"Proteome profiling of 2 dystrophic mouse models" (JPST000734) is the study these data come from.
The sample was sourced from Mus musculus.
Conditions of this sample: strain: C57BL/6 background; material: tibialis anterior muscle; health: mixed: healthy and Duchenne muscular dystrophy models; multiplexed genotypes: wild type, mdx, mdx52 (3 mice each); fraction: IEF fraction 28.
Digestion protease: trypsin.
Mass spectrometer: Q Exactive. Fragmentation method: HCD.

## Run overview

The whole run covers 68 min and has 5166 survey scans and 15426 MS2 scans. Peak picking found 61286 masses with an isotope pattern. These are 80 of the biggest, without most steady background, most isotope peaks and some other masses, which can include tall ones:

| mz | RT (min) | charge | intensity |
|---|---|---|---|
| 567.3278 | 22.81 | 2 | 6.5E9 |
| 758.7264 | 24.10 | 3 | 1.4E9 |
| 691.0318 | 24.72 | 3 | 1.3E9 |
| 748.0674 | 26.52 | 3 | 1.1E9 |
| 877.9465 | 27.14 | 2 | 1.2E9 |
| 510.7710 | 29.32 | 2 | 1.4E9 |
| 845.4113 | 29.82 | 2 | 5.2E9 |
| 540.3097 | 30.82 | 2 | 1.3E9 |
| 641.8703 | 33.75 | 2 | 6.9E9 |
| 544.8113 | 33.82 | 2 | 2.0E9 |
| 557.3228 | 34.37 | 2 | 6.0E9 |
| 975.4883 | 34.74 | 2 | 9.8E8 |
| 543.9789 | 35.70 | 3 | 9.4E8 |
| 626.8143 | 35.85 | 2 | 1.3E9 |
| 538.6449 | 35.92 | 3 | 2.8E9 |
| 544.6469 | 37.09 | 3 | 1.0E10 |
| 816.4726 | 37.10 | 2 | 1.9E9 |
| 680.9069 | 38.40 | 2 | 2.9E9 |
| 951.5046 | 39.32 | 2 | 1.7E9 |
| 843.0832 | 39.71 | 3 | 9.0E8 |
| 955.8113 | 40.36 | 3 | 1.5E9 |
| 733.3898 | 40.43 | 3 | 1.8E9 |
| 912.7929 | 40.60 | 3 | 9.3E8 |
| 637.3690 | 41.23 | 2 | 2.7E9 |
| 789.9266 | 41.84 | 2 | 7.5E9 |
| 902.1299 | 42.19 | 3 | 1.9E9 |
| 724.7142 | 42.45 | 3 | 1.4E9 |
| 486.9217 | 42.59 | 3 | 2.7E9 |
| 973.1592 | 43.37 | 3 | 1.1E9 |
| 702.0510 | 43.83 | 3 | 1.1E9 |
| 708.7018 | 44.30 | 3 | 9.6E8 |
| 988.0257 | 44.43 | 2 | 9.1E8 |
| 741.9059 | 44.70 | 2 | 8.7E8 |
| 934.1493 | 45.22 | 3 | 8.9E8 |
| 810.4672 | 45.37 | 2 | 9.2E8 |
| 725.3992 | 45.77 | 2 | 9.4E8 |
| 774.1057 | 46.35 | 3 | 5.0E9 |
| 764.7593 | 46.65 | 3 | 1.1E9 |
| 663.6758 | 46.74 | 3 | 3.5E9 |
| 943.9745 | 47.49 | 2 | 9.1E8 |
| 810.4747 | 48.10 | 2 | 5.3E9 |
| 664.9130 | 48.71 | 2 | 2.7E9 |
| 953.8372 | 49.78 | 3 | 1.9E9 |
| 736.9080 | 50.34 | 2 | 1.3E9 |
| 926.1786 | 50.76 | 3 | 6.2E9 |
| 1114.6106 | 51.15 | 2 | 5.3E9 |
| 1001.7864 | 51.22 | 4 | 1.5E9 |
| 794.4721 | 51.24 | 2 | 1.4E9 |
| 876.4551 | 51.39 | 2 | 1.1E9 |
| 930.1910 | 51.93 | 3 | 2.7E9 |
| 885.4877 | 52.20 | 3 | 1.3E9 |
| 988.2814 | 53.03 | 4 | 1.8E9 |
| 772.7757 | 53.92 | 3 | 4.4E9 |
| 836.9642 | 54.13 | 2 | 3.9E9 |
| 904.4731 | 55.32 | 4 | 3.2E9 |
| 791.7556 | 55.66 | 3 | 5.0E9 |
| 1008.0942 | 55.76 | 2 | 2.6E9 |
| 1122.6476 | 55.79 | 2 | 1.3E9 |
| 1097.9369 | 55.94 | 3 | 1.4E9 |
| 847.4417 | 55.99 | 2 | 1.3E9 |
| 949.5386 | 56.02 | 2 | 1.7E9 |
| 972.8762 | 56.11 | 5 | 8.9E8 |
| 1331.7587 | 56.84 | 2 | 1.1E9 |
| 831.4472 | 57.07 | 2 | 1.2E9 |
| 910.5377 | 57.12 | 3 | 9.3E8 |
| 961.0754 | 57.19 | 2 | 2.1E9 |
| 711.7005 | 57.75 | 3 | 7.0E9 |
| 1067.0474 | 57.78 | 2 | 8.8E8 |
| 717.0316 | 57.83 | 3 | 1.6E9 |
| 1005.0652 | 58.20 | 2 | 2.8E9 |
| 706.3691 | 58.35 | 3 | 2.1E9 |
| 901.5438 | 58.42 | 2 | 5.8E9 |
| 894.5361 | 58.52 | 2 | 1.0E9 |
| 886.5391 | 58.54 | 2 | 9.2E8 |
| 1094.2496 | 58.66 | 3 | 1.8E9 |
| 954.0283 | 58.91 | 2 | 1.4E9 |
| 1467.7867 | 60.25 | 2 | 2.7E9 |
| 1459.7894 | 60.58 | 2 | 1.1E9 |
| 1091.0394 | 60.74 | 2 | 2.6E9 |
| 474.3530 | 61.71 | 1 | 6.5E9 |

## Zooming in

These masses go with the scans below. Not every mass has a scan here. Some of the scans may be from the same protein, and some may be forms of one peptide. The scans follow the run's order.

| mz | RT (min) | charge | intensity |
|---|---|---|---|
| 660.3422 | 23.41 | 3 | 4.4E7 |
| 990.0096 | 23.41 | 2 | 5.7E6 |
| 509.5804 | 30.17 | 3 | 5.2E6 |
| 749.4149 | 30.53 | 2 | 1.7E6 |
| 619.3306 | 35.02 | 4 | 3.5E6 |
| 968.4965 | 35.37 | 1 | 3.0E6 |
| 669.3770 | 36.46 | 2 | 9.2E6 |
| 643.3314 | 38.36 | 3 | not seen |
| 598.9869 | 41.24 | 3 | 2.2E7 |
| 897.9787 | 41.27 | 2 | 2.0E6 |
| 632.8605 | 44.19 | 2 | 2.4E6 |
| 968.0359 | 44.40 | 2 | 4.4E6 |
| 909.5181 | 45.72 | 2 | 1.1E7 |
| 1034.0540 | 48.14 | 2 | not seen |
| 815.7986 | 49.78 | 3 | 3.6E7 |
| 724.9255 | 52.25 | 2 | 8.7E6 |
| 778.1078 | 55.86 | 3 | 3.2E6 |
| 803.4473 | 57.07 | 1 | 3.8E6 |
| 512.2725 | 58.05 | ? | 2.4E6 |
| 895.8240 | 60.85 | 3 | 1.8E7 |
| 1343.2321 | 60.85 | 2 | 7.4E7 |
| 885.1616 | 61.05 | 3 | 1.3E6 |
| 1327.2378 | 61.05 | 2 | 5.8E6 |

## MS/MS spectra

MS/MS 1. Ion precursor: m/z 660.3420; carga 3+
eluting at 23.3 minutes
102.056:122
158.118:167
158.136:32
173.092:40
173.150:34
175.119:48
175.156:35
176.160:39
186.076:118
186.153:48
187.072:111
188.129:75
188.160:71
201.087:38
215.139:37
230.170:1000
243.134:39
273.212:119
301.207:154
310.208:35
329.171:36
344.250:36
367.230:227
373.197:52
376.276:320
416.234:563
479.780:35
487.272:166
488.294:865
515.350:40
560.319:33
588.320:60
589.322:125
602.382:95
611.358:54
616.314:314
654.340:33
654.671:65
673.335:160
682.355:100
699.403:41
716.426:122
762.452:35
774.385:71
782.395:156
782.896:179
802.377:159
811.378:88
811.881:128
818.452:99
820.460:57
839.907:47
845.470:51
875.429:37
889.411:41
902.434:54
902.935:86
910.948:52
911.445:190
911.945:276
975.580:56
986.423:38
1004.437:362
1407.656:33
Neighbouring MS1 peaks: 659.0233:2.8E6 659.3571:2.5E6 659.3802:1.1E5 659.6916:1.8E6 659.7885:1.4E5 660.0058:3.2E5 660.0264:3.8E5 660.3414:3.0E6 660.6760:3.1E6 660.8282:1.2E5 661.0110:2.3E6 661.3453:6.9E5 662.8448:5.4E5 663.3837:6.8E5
Assigned peaks: y1 (376.276); y3^2 (310.208); y4^2 (367.230); y6 (975.580); y6^2 (488.294); y8^2 (589.322); y10^2 (682.355); y12^2 (782.395); y13^2 (839.907); b1 (301.207); b2 (416.234); b3 (487.272); b4 (616.314); b5 (673.335); b6 (802.377); b7 (889.411); b8 (1004.437); y2-NH3 (515.350); y3-NH3 (602.382); y4-NH3 (716.426); y5-NH3 (845.470); y6-NH3^2 (479.780); b8-H2O (986.423); a1 (273.212); a4 (588.320); a6 (774.385); prec-H2O^3 (654.340); prec-NH3^3 (654.671); internal-AE-CO (173.092); internal-DA (187.072); internal-AE (201.087); internal-LE-CO (215.139); internal-LE (243.134); immonium E (102.056); tag ion (230.170); y12^2 isotope (782.896)
Proposed peptides:
  [TMT6plex]-ADAEGESDLENSRK[TMT6plex] - 99%
Protein: Talin-1 (Tln1, P26039)

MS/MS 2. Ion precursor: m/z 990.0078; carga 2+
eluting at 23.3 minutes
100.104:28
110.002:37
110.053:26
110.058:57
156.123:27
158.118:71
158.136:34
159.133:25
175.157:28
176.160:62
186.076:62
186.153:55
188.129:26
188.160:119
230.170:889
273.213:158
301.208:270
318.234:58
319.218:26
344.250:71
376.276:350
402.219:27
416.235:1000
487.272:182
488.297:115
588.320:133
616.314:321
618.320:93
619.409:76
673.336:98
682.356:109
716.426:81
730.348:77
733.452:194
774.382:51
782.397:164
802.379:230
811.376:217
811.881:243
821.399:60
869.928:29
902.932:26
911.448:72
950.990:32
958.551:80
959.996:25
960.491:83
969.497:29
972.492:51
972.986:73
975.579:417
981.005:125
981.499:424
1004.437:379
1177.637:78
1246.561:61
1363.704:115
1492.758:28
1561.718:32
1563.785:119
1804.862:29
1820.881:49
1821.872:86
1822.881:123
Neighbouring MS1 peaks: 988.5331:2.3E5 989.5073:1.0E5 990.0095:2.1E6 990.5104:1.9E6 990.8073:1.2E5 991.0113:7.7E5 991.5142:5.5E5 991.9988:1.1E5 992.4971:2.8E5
The same neutral mass as scan 1, at another charge and at about the same time. Shared peaks include that scan's b4, b5, b6, b8, y1, y6, y10^2 and y12^2.
Assigned peaks: y1 (376.276); y3 (619.409); y4 (733.452); y6 (975.579); y8 (1177.637); y10 (1363.704); y10^2 (682.356); y11 (1492.758); y12 (1563.785); y12^2 (782.397); b1 (301.208); b2 (416.235); b3 (487.272); b4 (616.314); b5 (673.336); b6 (802.379); b8 (1004.437); b10 (1246.561); y4-NH3 (716.426); y6-NH3 (958.551); a1 (273.213); a4 (588.320); a6 (774.382); prec-H2O^2 (981.005); prec-NH3^2 (981.499); tag ion (230.170)
Proposed peptides:
  [TMT6plex]-ADAEGESDLENSRK[TMT6plex] - 99%
Protein: Talin-1 (Tln1, P26039)

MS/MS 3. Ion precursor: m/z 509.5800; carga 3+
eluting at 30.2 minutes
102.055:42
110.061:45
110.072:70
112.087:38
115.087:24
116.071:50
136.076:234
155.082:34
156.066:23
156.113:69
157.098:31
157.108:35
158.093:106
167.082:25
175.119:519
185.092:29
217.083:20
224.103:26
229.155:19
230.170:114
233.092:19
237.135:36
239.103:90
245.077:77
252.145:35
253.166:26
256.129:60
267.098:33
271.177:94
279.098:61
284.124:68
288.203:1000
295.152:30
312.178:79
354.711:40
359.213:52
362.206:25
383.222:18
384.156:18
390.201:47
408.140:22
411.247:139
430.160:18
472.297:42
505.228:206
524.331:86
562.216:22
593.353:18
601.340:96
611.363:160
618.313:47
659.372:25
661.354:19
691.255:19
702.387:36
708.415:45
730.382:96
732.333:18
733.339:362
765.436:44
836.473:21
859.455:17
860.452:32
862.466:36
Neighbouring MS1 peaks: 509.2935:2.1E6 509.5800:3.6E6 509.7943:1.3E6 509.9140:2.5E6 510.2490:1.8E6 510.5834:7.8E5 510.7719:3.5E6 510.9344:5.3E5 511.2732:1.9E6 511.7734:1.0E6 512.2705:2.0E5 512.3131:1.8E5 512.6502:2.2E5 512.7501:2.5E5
Assigned peaks: no ion series assigned
Proposed peptides: not identified

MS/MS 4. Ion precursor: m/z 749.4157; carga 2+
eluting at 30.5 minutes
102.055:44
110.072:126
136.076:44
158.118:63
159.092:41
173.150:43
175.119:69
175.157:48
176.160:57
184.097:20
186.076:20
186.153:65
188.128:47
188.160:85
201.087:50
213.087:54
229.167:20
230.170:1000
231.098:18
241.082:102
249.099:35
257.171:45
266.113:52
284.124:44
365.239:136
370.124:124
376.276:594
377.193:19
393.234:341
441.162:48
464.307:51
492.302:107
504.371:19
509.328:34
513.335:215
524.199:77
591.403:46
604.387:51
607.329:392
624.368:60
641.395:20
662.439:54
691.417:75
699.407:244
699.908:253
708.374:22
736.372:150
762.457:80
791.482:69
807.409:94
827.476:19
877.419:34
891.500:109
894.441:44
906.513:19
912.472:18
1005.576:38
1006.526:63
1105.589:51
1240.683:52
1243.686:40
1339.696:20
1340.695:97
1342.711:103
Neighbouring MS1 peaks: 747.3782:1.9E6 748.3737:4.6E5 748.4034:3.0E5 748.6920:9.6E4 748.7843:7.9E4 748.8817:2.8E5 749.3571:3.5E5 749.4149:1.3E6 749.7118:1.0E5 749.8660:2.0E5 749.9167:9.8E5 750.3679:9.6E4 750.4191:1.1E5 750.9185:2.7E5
Assigned peaks: y1 (376.276); y2 (604.387); y3 (691.417); y4 (762.457); y5 (891.500); y6 (1006.526); y7 (1105.589); b1 (393.234); b2 (492.302); b3 (607.329); b4 (736.372); b5 (807.409); b6 (894.441); a1 (365.239); a2 (464.307); a4 (708.374); immonium E (102.055); immonium Y (136.076); tag ion (230.170)
Proposed peptides:
  [TMT6plex]-YVDEASK[Succinyl]K[TMT6plex] - 90%
Protein: Small ribosomal subunit protein uS9 (Rps16, P14131)

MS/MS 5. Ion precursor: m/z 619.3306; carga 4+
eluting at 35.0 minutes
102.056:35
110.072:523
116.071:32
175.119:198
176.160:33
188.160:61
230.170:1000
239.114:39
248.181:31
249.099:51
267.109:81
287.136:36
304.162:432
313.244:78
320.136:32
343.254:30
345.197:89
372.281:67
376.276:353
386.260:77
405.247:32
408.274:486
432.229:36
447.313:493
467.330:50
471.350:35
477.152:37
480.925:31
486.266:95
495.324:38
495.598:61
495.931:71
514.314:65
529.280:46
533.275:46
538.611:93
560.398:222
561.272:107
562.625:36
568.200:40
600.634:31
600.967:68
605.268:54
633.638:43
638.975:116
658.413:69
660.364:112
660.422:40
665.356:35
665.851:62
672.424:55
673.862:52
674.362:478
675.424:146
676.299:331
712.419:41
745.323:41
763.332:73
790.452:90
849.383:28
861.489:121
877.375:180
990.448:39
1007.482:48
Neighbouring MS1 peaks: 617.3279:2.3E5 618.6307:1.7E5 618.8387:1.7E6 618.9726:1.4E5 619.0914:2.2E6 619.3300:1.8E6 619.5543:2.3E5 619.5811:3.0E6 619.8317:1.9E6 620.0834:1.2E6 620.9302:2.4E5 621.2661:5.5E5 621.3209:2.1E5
Assigned peaks: y1 (376.276); y2 (447.313); y3 (560.398); y4 (675.424); y5 (790.452); y6 (861.489); b1 (345.197); b2 (432.229); b3 (561.272); b4 (676.299); b5 (763.332); b6 (877.375); b8^2 (674.362); b9^3 (495.598); b10^3 (538.611); b12^3 (600.634); b13^3 (638.975); b5-H2O (745.323); b8-H2O^2 (665.356); b8-NH3^2 (665.851); a3 (533.275); a6 (849.383); internal-HE-CO (239.114); internal-HE-H2O (249.099); internal-HE (267.109); internal-K[TMT6plex]H-CO (467.330); internal-LK[TMT6plex] (471.350); internal-K[TMT6plex]H (495.324); internal-SNLK[TMT6plex] (672.424); immonium E (102.056); immonium H (110.072); tag ion (230.170); b9^3 isotope (495.931)
Proposed peptides:
  [TMT6plex]-DSEDSNLK[TMT6plex]HEADDLAK[TMT6plex] - 99%
Protein: tRNA pseudouridine(38/39) synthase (Pus3, Q9JI38)

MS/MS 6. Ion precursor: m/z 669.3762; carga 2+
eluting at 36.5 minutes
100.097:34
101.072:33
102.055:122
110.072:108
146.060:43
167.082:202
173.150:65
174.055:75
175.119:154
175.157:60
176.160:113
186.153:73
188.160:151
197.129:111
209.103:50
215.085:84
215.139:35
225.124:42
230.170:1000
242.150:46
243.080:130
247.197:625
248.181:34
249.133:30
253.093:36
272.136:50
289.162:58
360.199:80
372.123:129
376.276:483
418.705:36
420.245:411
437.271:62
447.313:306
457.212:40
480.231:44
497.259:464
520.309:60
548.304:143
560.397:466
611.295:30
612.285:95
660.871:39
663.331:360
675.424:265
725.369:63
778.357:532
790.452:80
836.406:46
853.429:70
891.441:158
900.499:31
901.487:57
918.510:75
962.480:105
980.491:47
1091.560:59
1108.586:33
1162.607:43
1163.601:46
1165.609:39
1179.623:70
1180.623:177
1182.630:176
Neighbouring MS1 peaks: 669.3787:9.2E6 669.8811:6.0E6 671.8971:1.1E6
Assigned peaks: y1 (376.276); y2 (447.313); y3 (560.397); y4 (675.424); y5 (790.452); y6 (918.510); b1 (420.245); b2 (548.304); b3 (663.331); b4 (778.357); b5 (891.441); b6 (962.480); y6-H2O (900.499); y6-NH3 (901.487); a2 (520.309); prec-NH3^2 (660.871); immonium Q (101.072); tag ion (230.170)
Proposed peptides:
  [TMT6plex]-W[Trp->Kynurenin]QDDLAK[TMT6plex] - 90%
Protein: LIM domain only 7 (Lmo7, A0AAQ4VMW3)

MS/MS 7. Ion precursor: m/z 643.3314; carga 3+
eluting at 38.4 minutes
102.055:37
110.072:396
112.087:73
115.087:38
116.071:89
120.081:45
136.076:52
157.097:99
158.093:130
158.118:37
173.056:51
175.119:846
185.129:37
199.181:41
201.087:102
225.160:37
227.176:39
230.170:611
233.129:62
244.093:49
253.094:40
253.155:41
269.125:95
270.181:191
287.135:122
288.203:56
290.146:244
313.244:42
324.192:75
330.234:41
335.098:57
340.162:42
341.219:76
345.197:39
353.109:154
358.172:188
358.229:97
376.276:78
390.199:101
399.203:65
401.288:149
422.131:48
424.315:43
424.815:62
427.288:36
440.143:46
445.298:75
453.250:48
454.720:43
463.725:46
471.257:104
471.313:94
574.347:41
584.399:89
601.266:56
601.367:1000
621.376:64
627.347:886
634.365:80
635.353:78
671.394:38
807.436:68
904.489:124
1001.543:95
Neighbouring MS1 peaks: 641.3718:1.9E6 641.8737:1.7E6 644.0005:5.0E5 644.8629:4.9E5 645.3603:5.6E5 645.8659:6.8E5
Assigned peaks: y1 (175.119); y2 (288.203); y3 (401.288); y7 (807.436); y8 (904.489); y9 (1001.543); b1 (345.197); b4^2 (399.203); b5^2 (463.725); y1-NH3 (158.093); y6-NH3 (627.347); b4-H2O^2 (390.199); b5-H2O^2 (454.720); internal-GAD (244.093); internal-PPYGAD (601.266); immonium E (102.055); immonium H (110.072); immonium R-NH3 (112.087); immonium Y (136.076); tag ion (230.170)
Proposed peptides:
  [TMT6plex]-DHSK[Succinyl]EPPYGADILR at M+1 - 90%
Protein: Isoleucine--tRNA ligase, mitochondrial (Iars2, Q8BIJ6)

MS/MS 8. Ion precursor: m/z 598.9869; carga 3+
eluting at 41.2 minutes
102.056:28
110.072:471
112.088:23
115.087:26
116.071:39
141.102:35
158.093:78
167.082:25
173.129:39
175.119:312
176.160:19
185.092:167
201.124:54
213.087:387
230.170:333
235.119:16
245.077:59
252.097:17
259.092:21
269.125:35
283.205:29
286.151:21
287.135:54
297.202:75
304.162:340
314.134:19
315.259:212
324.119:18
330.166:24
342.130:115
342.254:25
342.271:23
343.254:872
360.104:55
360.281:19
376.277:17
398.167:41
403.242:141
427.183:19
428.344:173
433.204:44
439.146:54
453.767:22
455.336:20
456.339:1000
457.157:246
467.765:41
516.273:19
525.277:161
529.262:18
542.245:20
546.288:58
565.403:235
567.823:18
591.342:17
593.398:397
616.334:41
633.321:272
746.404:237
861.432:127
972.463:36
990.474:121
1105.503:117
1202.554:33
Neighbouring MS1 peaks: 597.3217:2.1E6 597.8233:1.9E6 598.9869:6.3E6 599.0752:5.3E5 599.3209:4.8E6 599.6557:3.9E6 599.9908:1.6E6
Assigned peaks: y1 (175.119); y2 (304.162); y3 (433.204); y4 (546.288); y5 (633.321); y6 (746.404); y7 (861.432); y8 (990.474); y9 (1105.503); y10 (1202.554); b1 (343.254); b2 (456.339); b3 (593.398); b3^2 (297.202); b5^2 (403.242); b6^2 (467.765); b7^2 (525.277); y1-NH3 (158.093); y2-H2O (286.151); y2-NH3 (287.135); y4-NH3 (529.262); y8-H2O (972.463); b7-H2O^2 (516.273); b9-H2O^2 (616.334); a1 (315.259); a2 (428.344); a3 (565.403); internal-IS-CO (173.129); internal-PD-CO (185.092); internal-IS (201.124); internal-PD (213.087); internal-HP (235.119); internal-DE (245.077); internal-EE (259.092); internal-PDE-H2O (324.119); internal-SLE (330.166); internal-PDE (342.130); internal-DED (360.104); internal-PDED (457.157); immonium E (102.056); immonium H (110.072); immonium R-NH3 (112.088); tag ion (230.170)
Proposed peptides:
  [TMT6plex]-LIHPDEDISLEER - 99%
Protein: BUB3-interacting and GLEBS motif-containing protein ZNF207 (Znf207, Q9JMD0)

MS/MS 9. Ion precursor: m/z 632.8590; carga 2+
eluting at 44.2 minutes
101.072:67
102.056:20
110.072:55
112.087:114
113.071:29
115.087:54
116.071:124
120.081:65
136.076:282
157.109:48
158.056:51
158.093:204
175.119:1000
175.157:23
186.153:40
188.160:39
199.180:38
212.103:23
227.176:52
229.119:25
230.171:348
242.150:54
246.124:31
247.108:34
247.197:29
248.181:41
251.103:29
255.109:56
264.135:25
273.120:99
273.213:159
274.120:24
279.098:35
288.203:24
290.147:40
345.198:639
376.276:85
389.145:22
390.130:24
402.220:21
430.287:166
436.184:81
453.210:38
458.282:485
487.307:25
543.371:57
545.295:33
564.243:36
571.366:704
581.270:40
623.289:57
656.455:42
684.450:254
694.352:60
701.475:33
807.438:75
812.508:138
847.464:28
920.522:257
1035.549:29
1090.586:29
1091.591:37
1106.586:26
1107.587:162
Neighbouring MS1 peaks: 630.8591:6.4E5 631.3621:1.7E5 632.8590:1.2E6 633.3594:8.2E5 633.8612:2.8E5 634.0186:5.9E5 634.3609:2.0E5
Assigned peaks: y1 (175.119); y2 (290.147); y3 (453.210); y4 (581.270); y5 (694.352); y6 (807.438); y7 (920.522); b1 (345.198); b2 (458.282); b3 (571.366); b4 (684.450); b5 (812.508); y1-H2O (157.109); y1-NH3 (158.093); y2-NH3 (273.120); y3-NH3 (436.184); y4-NH3 (564.243); a2 (430.287); a3 (543.371); a4 (656.455); internal-IL-CO (199.180); internal-IL (227.176); internal-IQ (242.150); internal-YD-CO (251.103); internal-YD (279.098); immonium Q (101.072); immonium R-NH3 (112.087); immonium Y (136.076); tag ion (230.171)
Proposed peptides:
  [TMT6plex]-DILIQYDR - 99%
Protein: Small ribosomal subunit protein uS9 (Rps16, P14131)

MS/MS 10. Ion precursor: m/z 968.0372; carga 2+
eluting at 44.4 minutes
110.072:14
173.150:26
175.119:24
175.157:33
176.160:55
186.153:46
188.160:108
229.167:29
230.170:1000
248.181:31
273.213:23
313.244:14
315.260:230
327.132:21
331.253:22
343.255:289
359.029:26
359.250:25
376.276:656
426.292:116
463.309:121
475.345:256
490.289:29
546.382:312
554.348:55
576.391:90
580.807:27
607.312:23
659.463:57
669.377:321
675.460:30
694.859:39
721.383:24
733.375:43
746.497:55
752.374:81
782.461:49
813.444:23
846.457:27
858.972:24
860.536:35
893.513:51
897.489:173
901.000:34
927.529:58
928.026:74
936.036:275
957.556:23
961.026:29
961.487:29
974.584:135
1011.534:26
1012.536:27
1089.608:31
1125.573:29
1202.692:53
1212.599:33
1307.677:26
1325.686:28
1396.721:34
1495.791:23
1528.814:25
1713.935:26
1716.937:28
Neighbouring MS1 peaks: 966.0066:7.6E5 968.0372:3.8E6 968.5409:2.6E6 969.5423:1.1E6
Assigned peaks: y1 (376.276); y2 (475.345); y3 (546.382); y4 (659.463); y5 (746.497); y6 (860.536); y7 (974.584); y8 (1089.608); y9 (1202.692); b1 (343.255); b2 (490.289); b4 (733.375); b5 (846.457); b6 (961.487); y1-NH3 (359.250); y7-NH3 (957.556); y12-CH4SO (1528.814); b2-CH4SO (426.292); b3-CH4SO (554.348); b4-CH4SO (669.377); b5-CH4SO (782.461); b6-CH4SO (897.489); b7-CH4SO (1011.534); b8-CH4SO (1125.573); b9-CH4SO (1212.599); b10-CH4SO (1325.686); b11-CH4SO (1396.721); b12-CH4SO (1495.791); a1 (315.260); prec-CH4SO^2 (936.036); tag ion (230.170); b7-CH4SO isotope (1012.536)
Proposed peptides:
  [TMT6plex]-LM[Oxidation]QDLDNNSIAVK[TMT6plex] - 99%
Protein: Pericentriolar material 1 protein (Pcm1, Q9R0L6)

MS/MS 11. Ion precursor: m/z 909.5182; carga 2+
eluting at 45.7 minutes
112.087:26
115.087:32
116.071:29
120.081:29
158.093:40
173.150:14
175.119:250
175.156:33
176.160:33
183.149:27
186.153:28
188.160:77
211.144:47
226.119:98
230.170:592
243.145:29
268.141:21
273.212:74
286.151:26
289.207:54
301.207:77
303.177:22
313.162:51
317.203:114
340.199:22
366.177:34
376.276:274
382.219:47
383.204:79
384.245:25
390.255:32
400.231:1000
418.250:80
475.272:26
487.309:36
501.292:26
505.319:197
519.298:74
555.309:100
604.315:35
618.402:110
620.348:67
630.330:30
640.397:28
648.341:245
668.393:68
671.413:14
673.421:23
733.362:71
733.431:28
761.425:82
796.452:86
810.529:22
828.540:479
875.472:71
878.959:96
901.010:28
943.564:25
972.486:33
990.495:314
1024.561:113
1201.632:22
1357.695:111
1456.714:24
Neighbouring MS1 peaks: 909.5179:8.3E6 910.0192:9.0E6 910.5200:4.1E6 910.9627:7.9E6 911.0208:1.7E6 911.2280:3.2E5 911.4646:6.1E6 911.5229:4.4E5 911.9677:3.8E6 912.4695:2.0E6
Assigned peaks: y1 (376.276); y2 (505.319); y3 (618.402); y5 (828.540); y6 (943.564); b1 (317.203); b2 (418.250); b3 (519.298); b4 (648.341); b5 (761.425); b6 (875.472); b7 (990.495); y2-H2O (487.309); y5-H2O (810.529); b3-H2O (501.292); b4-H2O (630.330); b7-H2O (972.486); a1 (289.207); a2 (390.255); a4 (620.348); a5 (733.431); prec-NH3^2 (901.010); tag ion (230.170)
Proposed peptides:
  [TMT6plex]-STTELNDPLIEK[TMT6plex] - 99%
Protein: LIM domain only 7 (Lmo7, A0AAQ4VMW3)

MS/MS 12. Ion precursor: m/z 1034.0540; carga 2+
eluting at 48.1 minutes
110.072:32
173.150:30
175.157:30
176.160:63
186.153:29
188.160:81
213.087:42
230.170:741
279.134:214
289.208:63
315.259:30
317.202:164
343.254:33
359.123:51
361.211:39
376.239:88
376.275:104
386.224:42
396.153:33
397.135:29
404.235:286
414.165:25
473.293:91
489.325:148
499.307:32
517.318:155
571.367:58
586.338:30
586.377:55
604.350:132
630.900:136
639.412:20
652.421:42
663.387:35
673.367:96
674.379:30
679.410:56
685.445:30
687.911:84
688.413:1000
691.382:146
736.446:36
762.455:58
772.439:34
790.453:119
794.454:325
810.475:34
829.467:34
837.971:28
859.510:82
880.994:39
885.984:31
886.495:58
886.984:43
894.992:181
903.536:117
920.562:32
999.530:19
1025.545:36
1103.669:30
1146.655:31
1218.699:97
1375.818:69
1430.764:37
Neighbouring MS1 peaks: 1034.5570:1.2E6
Assigned peaks: y2 (279.134); b1 (317.202); b2 (404.235); b3 (517.318); b4 (604.350); b5 (691.382); b6 (790.453); b7 (903.536); b8^2 (630.900); b9 (1375.818); b9^2 (688.413); b11^2 (794.454); b12^2 (837.971); b13^2 (894.992); b2-H2O (386.224); b3-H2O (499.307); b4-H2O (586.338); b5-H2O (673.367); b6-H2O (772.439); b9-H2O^2 (679.410); b13-H2O^2 (885.984); a1 (289.208); a2 (376.239); a3 (489.325); a5 (663.387); a6 (762.455); prec-NH3^2 (1025.545); internal-DP (213.087); internal-PDSN (414.165); internal-K[TMT6plex]D (473.293); internal-LK[TMT6plex]D (586.377); internal-VLK[TMT6plex]D (685.445); tag ion (230.170)
Proposed peptides:
  [TMT6plex]-SSISSVLK[TMT6plex]DPDSNPY - 99%
Protein: RNA-binding protein FXR1 (Fxr1, Q61584) (or a close relative)

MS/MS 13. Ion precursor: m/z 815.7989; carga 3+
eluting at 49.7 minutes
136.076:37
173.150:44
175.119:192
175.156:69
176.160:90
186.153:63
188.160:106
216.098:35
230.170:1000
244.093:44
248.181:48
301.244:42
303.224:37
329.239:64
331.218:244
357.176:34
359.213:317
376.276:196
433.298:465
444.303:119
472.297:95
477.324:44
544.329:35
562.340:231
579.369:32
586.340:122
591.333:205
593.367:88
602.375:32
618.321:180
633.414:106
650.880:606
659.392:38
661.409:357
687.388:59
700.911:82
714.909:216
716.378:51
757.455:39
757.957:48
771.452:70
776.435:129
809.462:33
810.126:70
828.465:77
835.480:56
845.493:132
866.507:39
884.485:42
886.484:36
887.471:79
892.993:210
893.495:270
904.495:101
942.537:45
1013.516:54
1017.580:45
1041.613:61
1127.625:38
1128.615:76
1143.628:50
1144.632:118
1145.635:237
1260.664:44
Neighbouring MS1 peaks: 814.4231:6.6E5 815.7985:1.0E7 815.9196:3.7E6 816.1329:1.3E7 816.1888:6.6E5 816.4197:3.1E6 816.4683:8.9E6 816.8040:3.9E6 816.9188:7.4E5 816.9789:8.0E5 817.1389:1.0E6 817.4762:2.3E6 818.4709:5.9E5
Assigned peaks: y1 (376.276); y2 (433.298); y3 (562.340); y4 (661.409); y5 (776.435); y6 (904.495); y7 (1017.580); y8 (1145.635); y9 (1260.664); y10^2 (809.462); b1 (359.213); b2 (472.297); b3 (586.340); b5 (828.465); b6^2 (593.367); b7^2 (650.880); b8^2 (714.909); b9^2 (771.452); b10^2 (835.480); b11^2 (892.993); y3-H2O (544.329); y6-H2O (886.484); y6-NH3 (887.471); y8-H2O (1127.625); y8-NH3 (1128.615); b11-NH3^2 (884.485); a1 (331.218); a2 (444.303); prec-NH3^3 (810.126); internal-NE-CO (216.098); internal-NE (244.093); internal-LNE (357.176); tag ion (230.170); b11^2 isotope (893.495)
Proposed peptides:
  [TMT6plex]-ELNELK[TMT6plex]DQIQDVEGK[TMT6plex] - 99%
Protein: Isoform 2 of Leucine-rich repeat flightless-interacting protein 1 (Lrrfip1, Q3UZ39-2) (or a close relative)
Likely also present: [TMT6plex]-VFDPVPDGVTK[TMT6plex], charge 2, m/z 816.47; its peaks: y2 (477.324); b3 (591.333); y4 (633.414); y6 (845.493); y8 (1041.613)

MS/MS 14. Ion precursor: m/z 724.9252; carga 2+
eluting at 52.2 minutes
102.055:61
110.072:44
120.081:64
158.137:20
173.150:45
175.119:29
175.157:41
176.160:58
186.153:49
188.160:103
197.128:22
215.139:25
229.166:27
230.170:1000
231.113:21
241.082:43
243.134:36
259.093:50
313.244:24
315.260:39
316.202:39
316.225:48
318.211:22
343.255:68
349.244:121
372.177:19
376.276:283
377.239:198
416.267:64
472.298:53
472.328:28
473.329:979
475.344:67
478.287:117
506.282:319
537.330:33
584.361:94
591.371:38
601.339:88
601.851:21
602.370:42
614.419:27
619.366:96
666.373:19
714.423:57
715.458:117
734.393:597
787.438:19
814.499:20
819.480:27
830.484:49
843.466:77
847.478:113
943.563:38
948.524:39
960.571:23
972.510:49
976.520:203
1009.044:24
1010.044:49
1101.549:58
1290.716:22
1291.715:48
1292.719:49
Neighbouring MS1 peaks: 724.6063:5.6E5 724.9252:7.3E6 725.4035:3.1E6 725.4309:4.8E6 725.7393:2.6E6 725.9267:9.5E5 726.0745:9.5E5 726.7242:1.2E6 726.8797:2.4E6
Assigned peaks: y1 (376.276); y2 (473.329); y3 (602.370); y4 (715.458); y5 (830.484); y6 (943.563); b1 (377.239); b2 (506.282); b3 (619.366); b4 (734.393); b5 (847.478); b6 (976.520); y3-H2O (584.361); a1 (349.244); a2 (478.287); a3 (591.371); a5 (819.480); a6 (948.524); internal-EL-CO (215.139); internal-EL (243.134); immonium E (102.055); immonium F (120.081); tag ion (230.170)
Proposed peptides:
  [TMT6plex]-FELDIEPK[TMT6plex] - 99%
Protein: Membralin (Tmem259, Q8CIV2)

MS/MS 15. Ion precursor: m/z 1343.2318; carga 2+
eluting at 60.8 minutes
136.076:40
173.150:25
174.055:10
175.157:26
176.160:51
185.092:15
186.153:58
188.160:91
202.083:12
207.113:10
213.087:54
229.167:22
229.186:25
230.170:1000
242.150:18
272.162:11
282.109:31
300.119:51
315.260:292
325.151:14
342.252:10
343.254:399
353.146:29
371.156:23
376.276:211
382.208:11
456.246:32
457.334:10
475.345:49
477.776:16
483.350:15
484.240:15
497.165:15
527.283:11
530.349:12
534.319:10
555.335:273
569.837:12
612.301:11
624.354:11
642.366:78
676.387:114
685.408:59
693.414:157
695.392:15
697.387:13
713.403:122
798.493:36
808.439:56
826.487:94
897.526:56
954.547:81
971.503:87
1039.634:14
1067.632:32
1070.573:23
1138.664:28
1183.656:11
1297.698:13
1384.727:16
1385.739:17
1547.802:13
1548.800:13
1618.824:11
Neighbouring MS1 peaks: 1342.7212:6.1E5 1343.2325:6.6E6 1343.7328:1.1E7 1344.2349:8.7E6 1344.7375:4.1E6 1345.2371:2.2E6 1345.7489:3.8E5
Assigned peaks: y1 (376.276); y2 (475.345); y3 (693.414); y4 (808.439); y5 (971.503); y6 (1070.573); y7 (1183.656); y8 (1297.698); y9 (1384.727); y10 (1547.802); y11 (1618.824); b1 (343.254); b3 (555.335); b4 (642.366); b5 (713.403); b6 (826.487); b7 (897.526); b8 (954.547); b9 (1067.632); b10 (1138.664); y2-H2O (457.334); y3-NH3 (676.387); b4-H2O (624.354); b5-H2O (695.392); a1 (315.260); a5 (685.408); a6 (798.493); a9 (1039.634); internal-PD-CO (185.092); internal-SN (202.083); internal-PD (213.087); internal-LAG (242.150); internal-SAL (272.162); internal-PDS-H2O (282.109); internal-PDS (300.119); internal-PDSA (371.156); internal-PDSAL (484.240); internal-YDW[Dioxidation] (497.165); immonium Y (136.076); tag ion (230.170); y9 isotope (1385.739); y10 isotope (1548.800)
Proposed peptides:
  [TMT6plex]-LPDSALAGLAYSNLVYDW[Dioxidation]VK[TMT6plex] - 90%
Protein: Protein-cysteine N-palmitoyltransferase HHAT-like protein (Hhatl, Q9D1G3)

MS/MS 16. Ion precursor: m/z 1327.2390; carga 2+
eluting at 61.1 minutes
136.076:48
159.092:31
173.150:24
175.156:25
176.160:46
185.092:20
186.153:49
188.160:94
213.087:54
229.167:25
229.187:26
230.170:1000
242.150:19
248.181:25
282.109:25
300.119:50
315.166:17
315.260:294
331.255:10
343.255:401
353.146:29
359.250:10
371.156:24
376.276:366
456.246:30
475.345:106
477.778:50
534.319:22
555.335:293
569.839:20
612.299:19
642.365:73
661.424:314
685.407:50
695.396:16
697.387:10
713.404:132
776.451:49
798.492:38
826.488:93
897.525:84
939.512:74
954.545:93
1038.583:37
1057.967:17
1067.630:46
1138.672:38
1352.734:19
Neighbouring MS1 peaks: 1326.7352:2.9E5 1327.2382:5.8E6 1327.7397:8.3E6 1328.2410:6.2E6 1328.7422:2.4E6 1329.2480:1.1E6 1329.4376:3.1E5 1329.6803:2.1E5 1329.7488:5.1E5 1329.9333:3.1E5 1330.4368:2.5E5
Compared with scan 15, this peptide measures about 31.99 Da lighter. Recurring here: that scan's b5, b6, b7, b8, b9, b10, y1 and y2. Shifted by that mass: scan 15's y3 to 661.424, y4 to 776.451, y5 to 939.512, y6 to 1038.583, y9 to 1352.734.
Assigned peaks: y1 (376.276); y2 (475.345); y3 (661.424); y4 (776.451); y5 (939.512); y6 (1038.583); y9 (1352.734); b1 (343.255); b3 (555.335); b4 (642.365); b5 (713.404); b6 (826.488); b7 (897.525); b8 (954.545); b9 (1067.630); b10 (1138.672); y1-NH3 (359.250); b5-H2O (695.396); a1 (315.260); a5 (685.407); a6 (798.492); internal-PD-CO (185.092); internal-PD (213.087); internal-LAG (242.150); internal-PDS-H2O (282.109); internal-PDS (300.119); internal-SNL (315.166); internal-PDSA (371.156); immonium Y (136.076); immonium W (159.092); tag ion (230.170)
Proposed peptides:
  [TMT6plex]-LPDSALAGLAYSNLVYDWVK[TMT6plex] - 99%
Protein: Protein-cysteine N-palmitoyltransferase HHAT-like protein (Hhatl, Q9D1G3)

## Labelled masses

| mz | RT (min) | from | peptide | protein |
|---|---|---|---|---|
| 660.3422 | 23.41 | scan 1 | [TMT6plex]-ADAEGESDLENSRK[TMT6plex] | Tln1 |
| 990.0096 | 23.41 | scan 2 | [TMT6plex]-ADAEGESDLENSRK[TMT6plex] | Tln1 |
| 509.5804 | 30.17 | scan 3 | unassigned | - |
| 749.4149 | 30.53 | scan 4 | [TMT6plex]-YVDEASK[Succinyl]K[TMT6plex] | Rps16 |
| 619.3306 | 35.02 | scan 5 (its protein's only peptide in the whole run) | [TMT6plex]-DSEDSNLK[TMT6plex]HEADDLAK[TMT6plex] | Pus3 (rests on one peptide) |
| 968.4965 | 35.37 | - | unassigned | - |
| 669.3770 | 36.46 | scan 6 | [TMT6plex]-W[Trp->Kynurenin]QDDLAK[TMT6plex] | Lmo7 |
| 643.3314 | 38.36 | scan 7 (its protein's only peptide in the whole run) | [TMT6plex]-DHSK[Succinyl]EPPYGADILR at M+1 | Iars2 (rests on one peptide) |
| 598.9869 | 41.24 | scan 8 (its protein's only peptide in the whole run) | [TMT6plex]-LIHPDEDISLEER | Znf207 (rests on one peptide) |
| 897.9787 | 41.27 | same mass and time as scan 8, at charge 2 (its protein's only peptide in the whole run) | [TMT6plex]-LIHPDEDISLEER | Znf207 (rests on one peptide) |
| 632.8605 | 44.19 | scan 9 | [TMT6plex]-DILIQYDR | Rps16 |
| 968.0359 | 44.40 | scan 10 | [TMT6plex]-LM[Oxidation]QDLDNNSIAVK[TMT6plex] | Pcm1 |
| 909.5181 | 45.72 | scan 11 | [TMT6plex]-STTELNDPLIEK[TMT6plex] | Lmo7 |
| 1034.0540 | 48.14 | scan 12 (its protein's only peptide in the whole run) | [TMT6plex]-SSISSVLK[TMT6plex]DPDSNPY | Fxr1 (or a close relative) (rests on one peptide) |
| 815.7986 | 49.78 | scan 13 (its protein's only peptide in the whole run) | [TMT6plex]-ELNELK[TMT6plex]DQIQDVEGK[TMT6plex] | Lrrfip1 (or a close relative) (rests on one peptide) |
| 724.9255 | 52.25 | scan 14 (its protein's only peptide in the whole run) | [TMT6plex]-FELDIEPK[TMT6plex] | Tmem259 (rests on one peptide) |
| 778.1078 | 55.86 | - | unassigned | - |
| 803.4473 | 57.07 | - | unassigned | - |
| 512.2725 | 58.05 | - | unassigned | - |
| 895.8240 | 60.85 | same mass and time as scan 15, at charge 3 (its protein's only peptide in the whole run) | [TMT6plex]-LPDSALAGLAYSNLVYDW[Dioxidation]VK[TMT6plex] | Hhatl (rests on one peptide) |
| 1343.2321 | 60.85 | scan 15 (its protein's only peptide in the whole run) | [TMT6plex]-LPDSALAGLAYSNLVYDW[Dioxidation]VK[TMT6plex] | Hhatl (rests on one peptide) |
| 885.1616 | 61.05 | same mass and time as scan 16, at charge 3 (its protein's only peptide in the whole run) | [TMT6plex]-LPDSALAGLAYSNLVYDWVK[TMT6plex] | Hhatl (rests on one peptide) |
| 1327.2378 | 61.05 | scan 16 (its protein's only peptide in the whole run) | [TMT6plex]-LPDSALAGLAYSNLVYDWVK[TMT6plex] | Hhatl (rests on one peptide) |

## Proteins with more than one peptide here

- Scans 4 and 9: 2 peptides of Small ribosomal subunit protein uS9 (Rps16, P14131). These scans cover residues 99-106 and 110-117 of its 146 residues.
- Scans 6 and 11: 2 peptides of LIM domain only 7 (Lmo7, A0AAQ4VMW3). These scans cover residues 686-692 and 1460-1471 of its 1713 residues.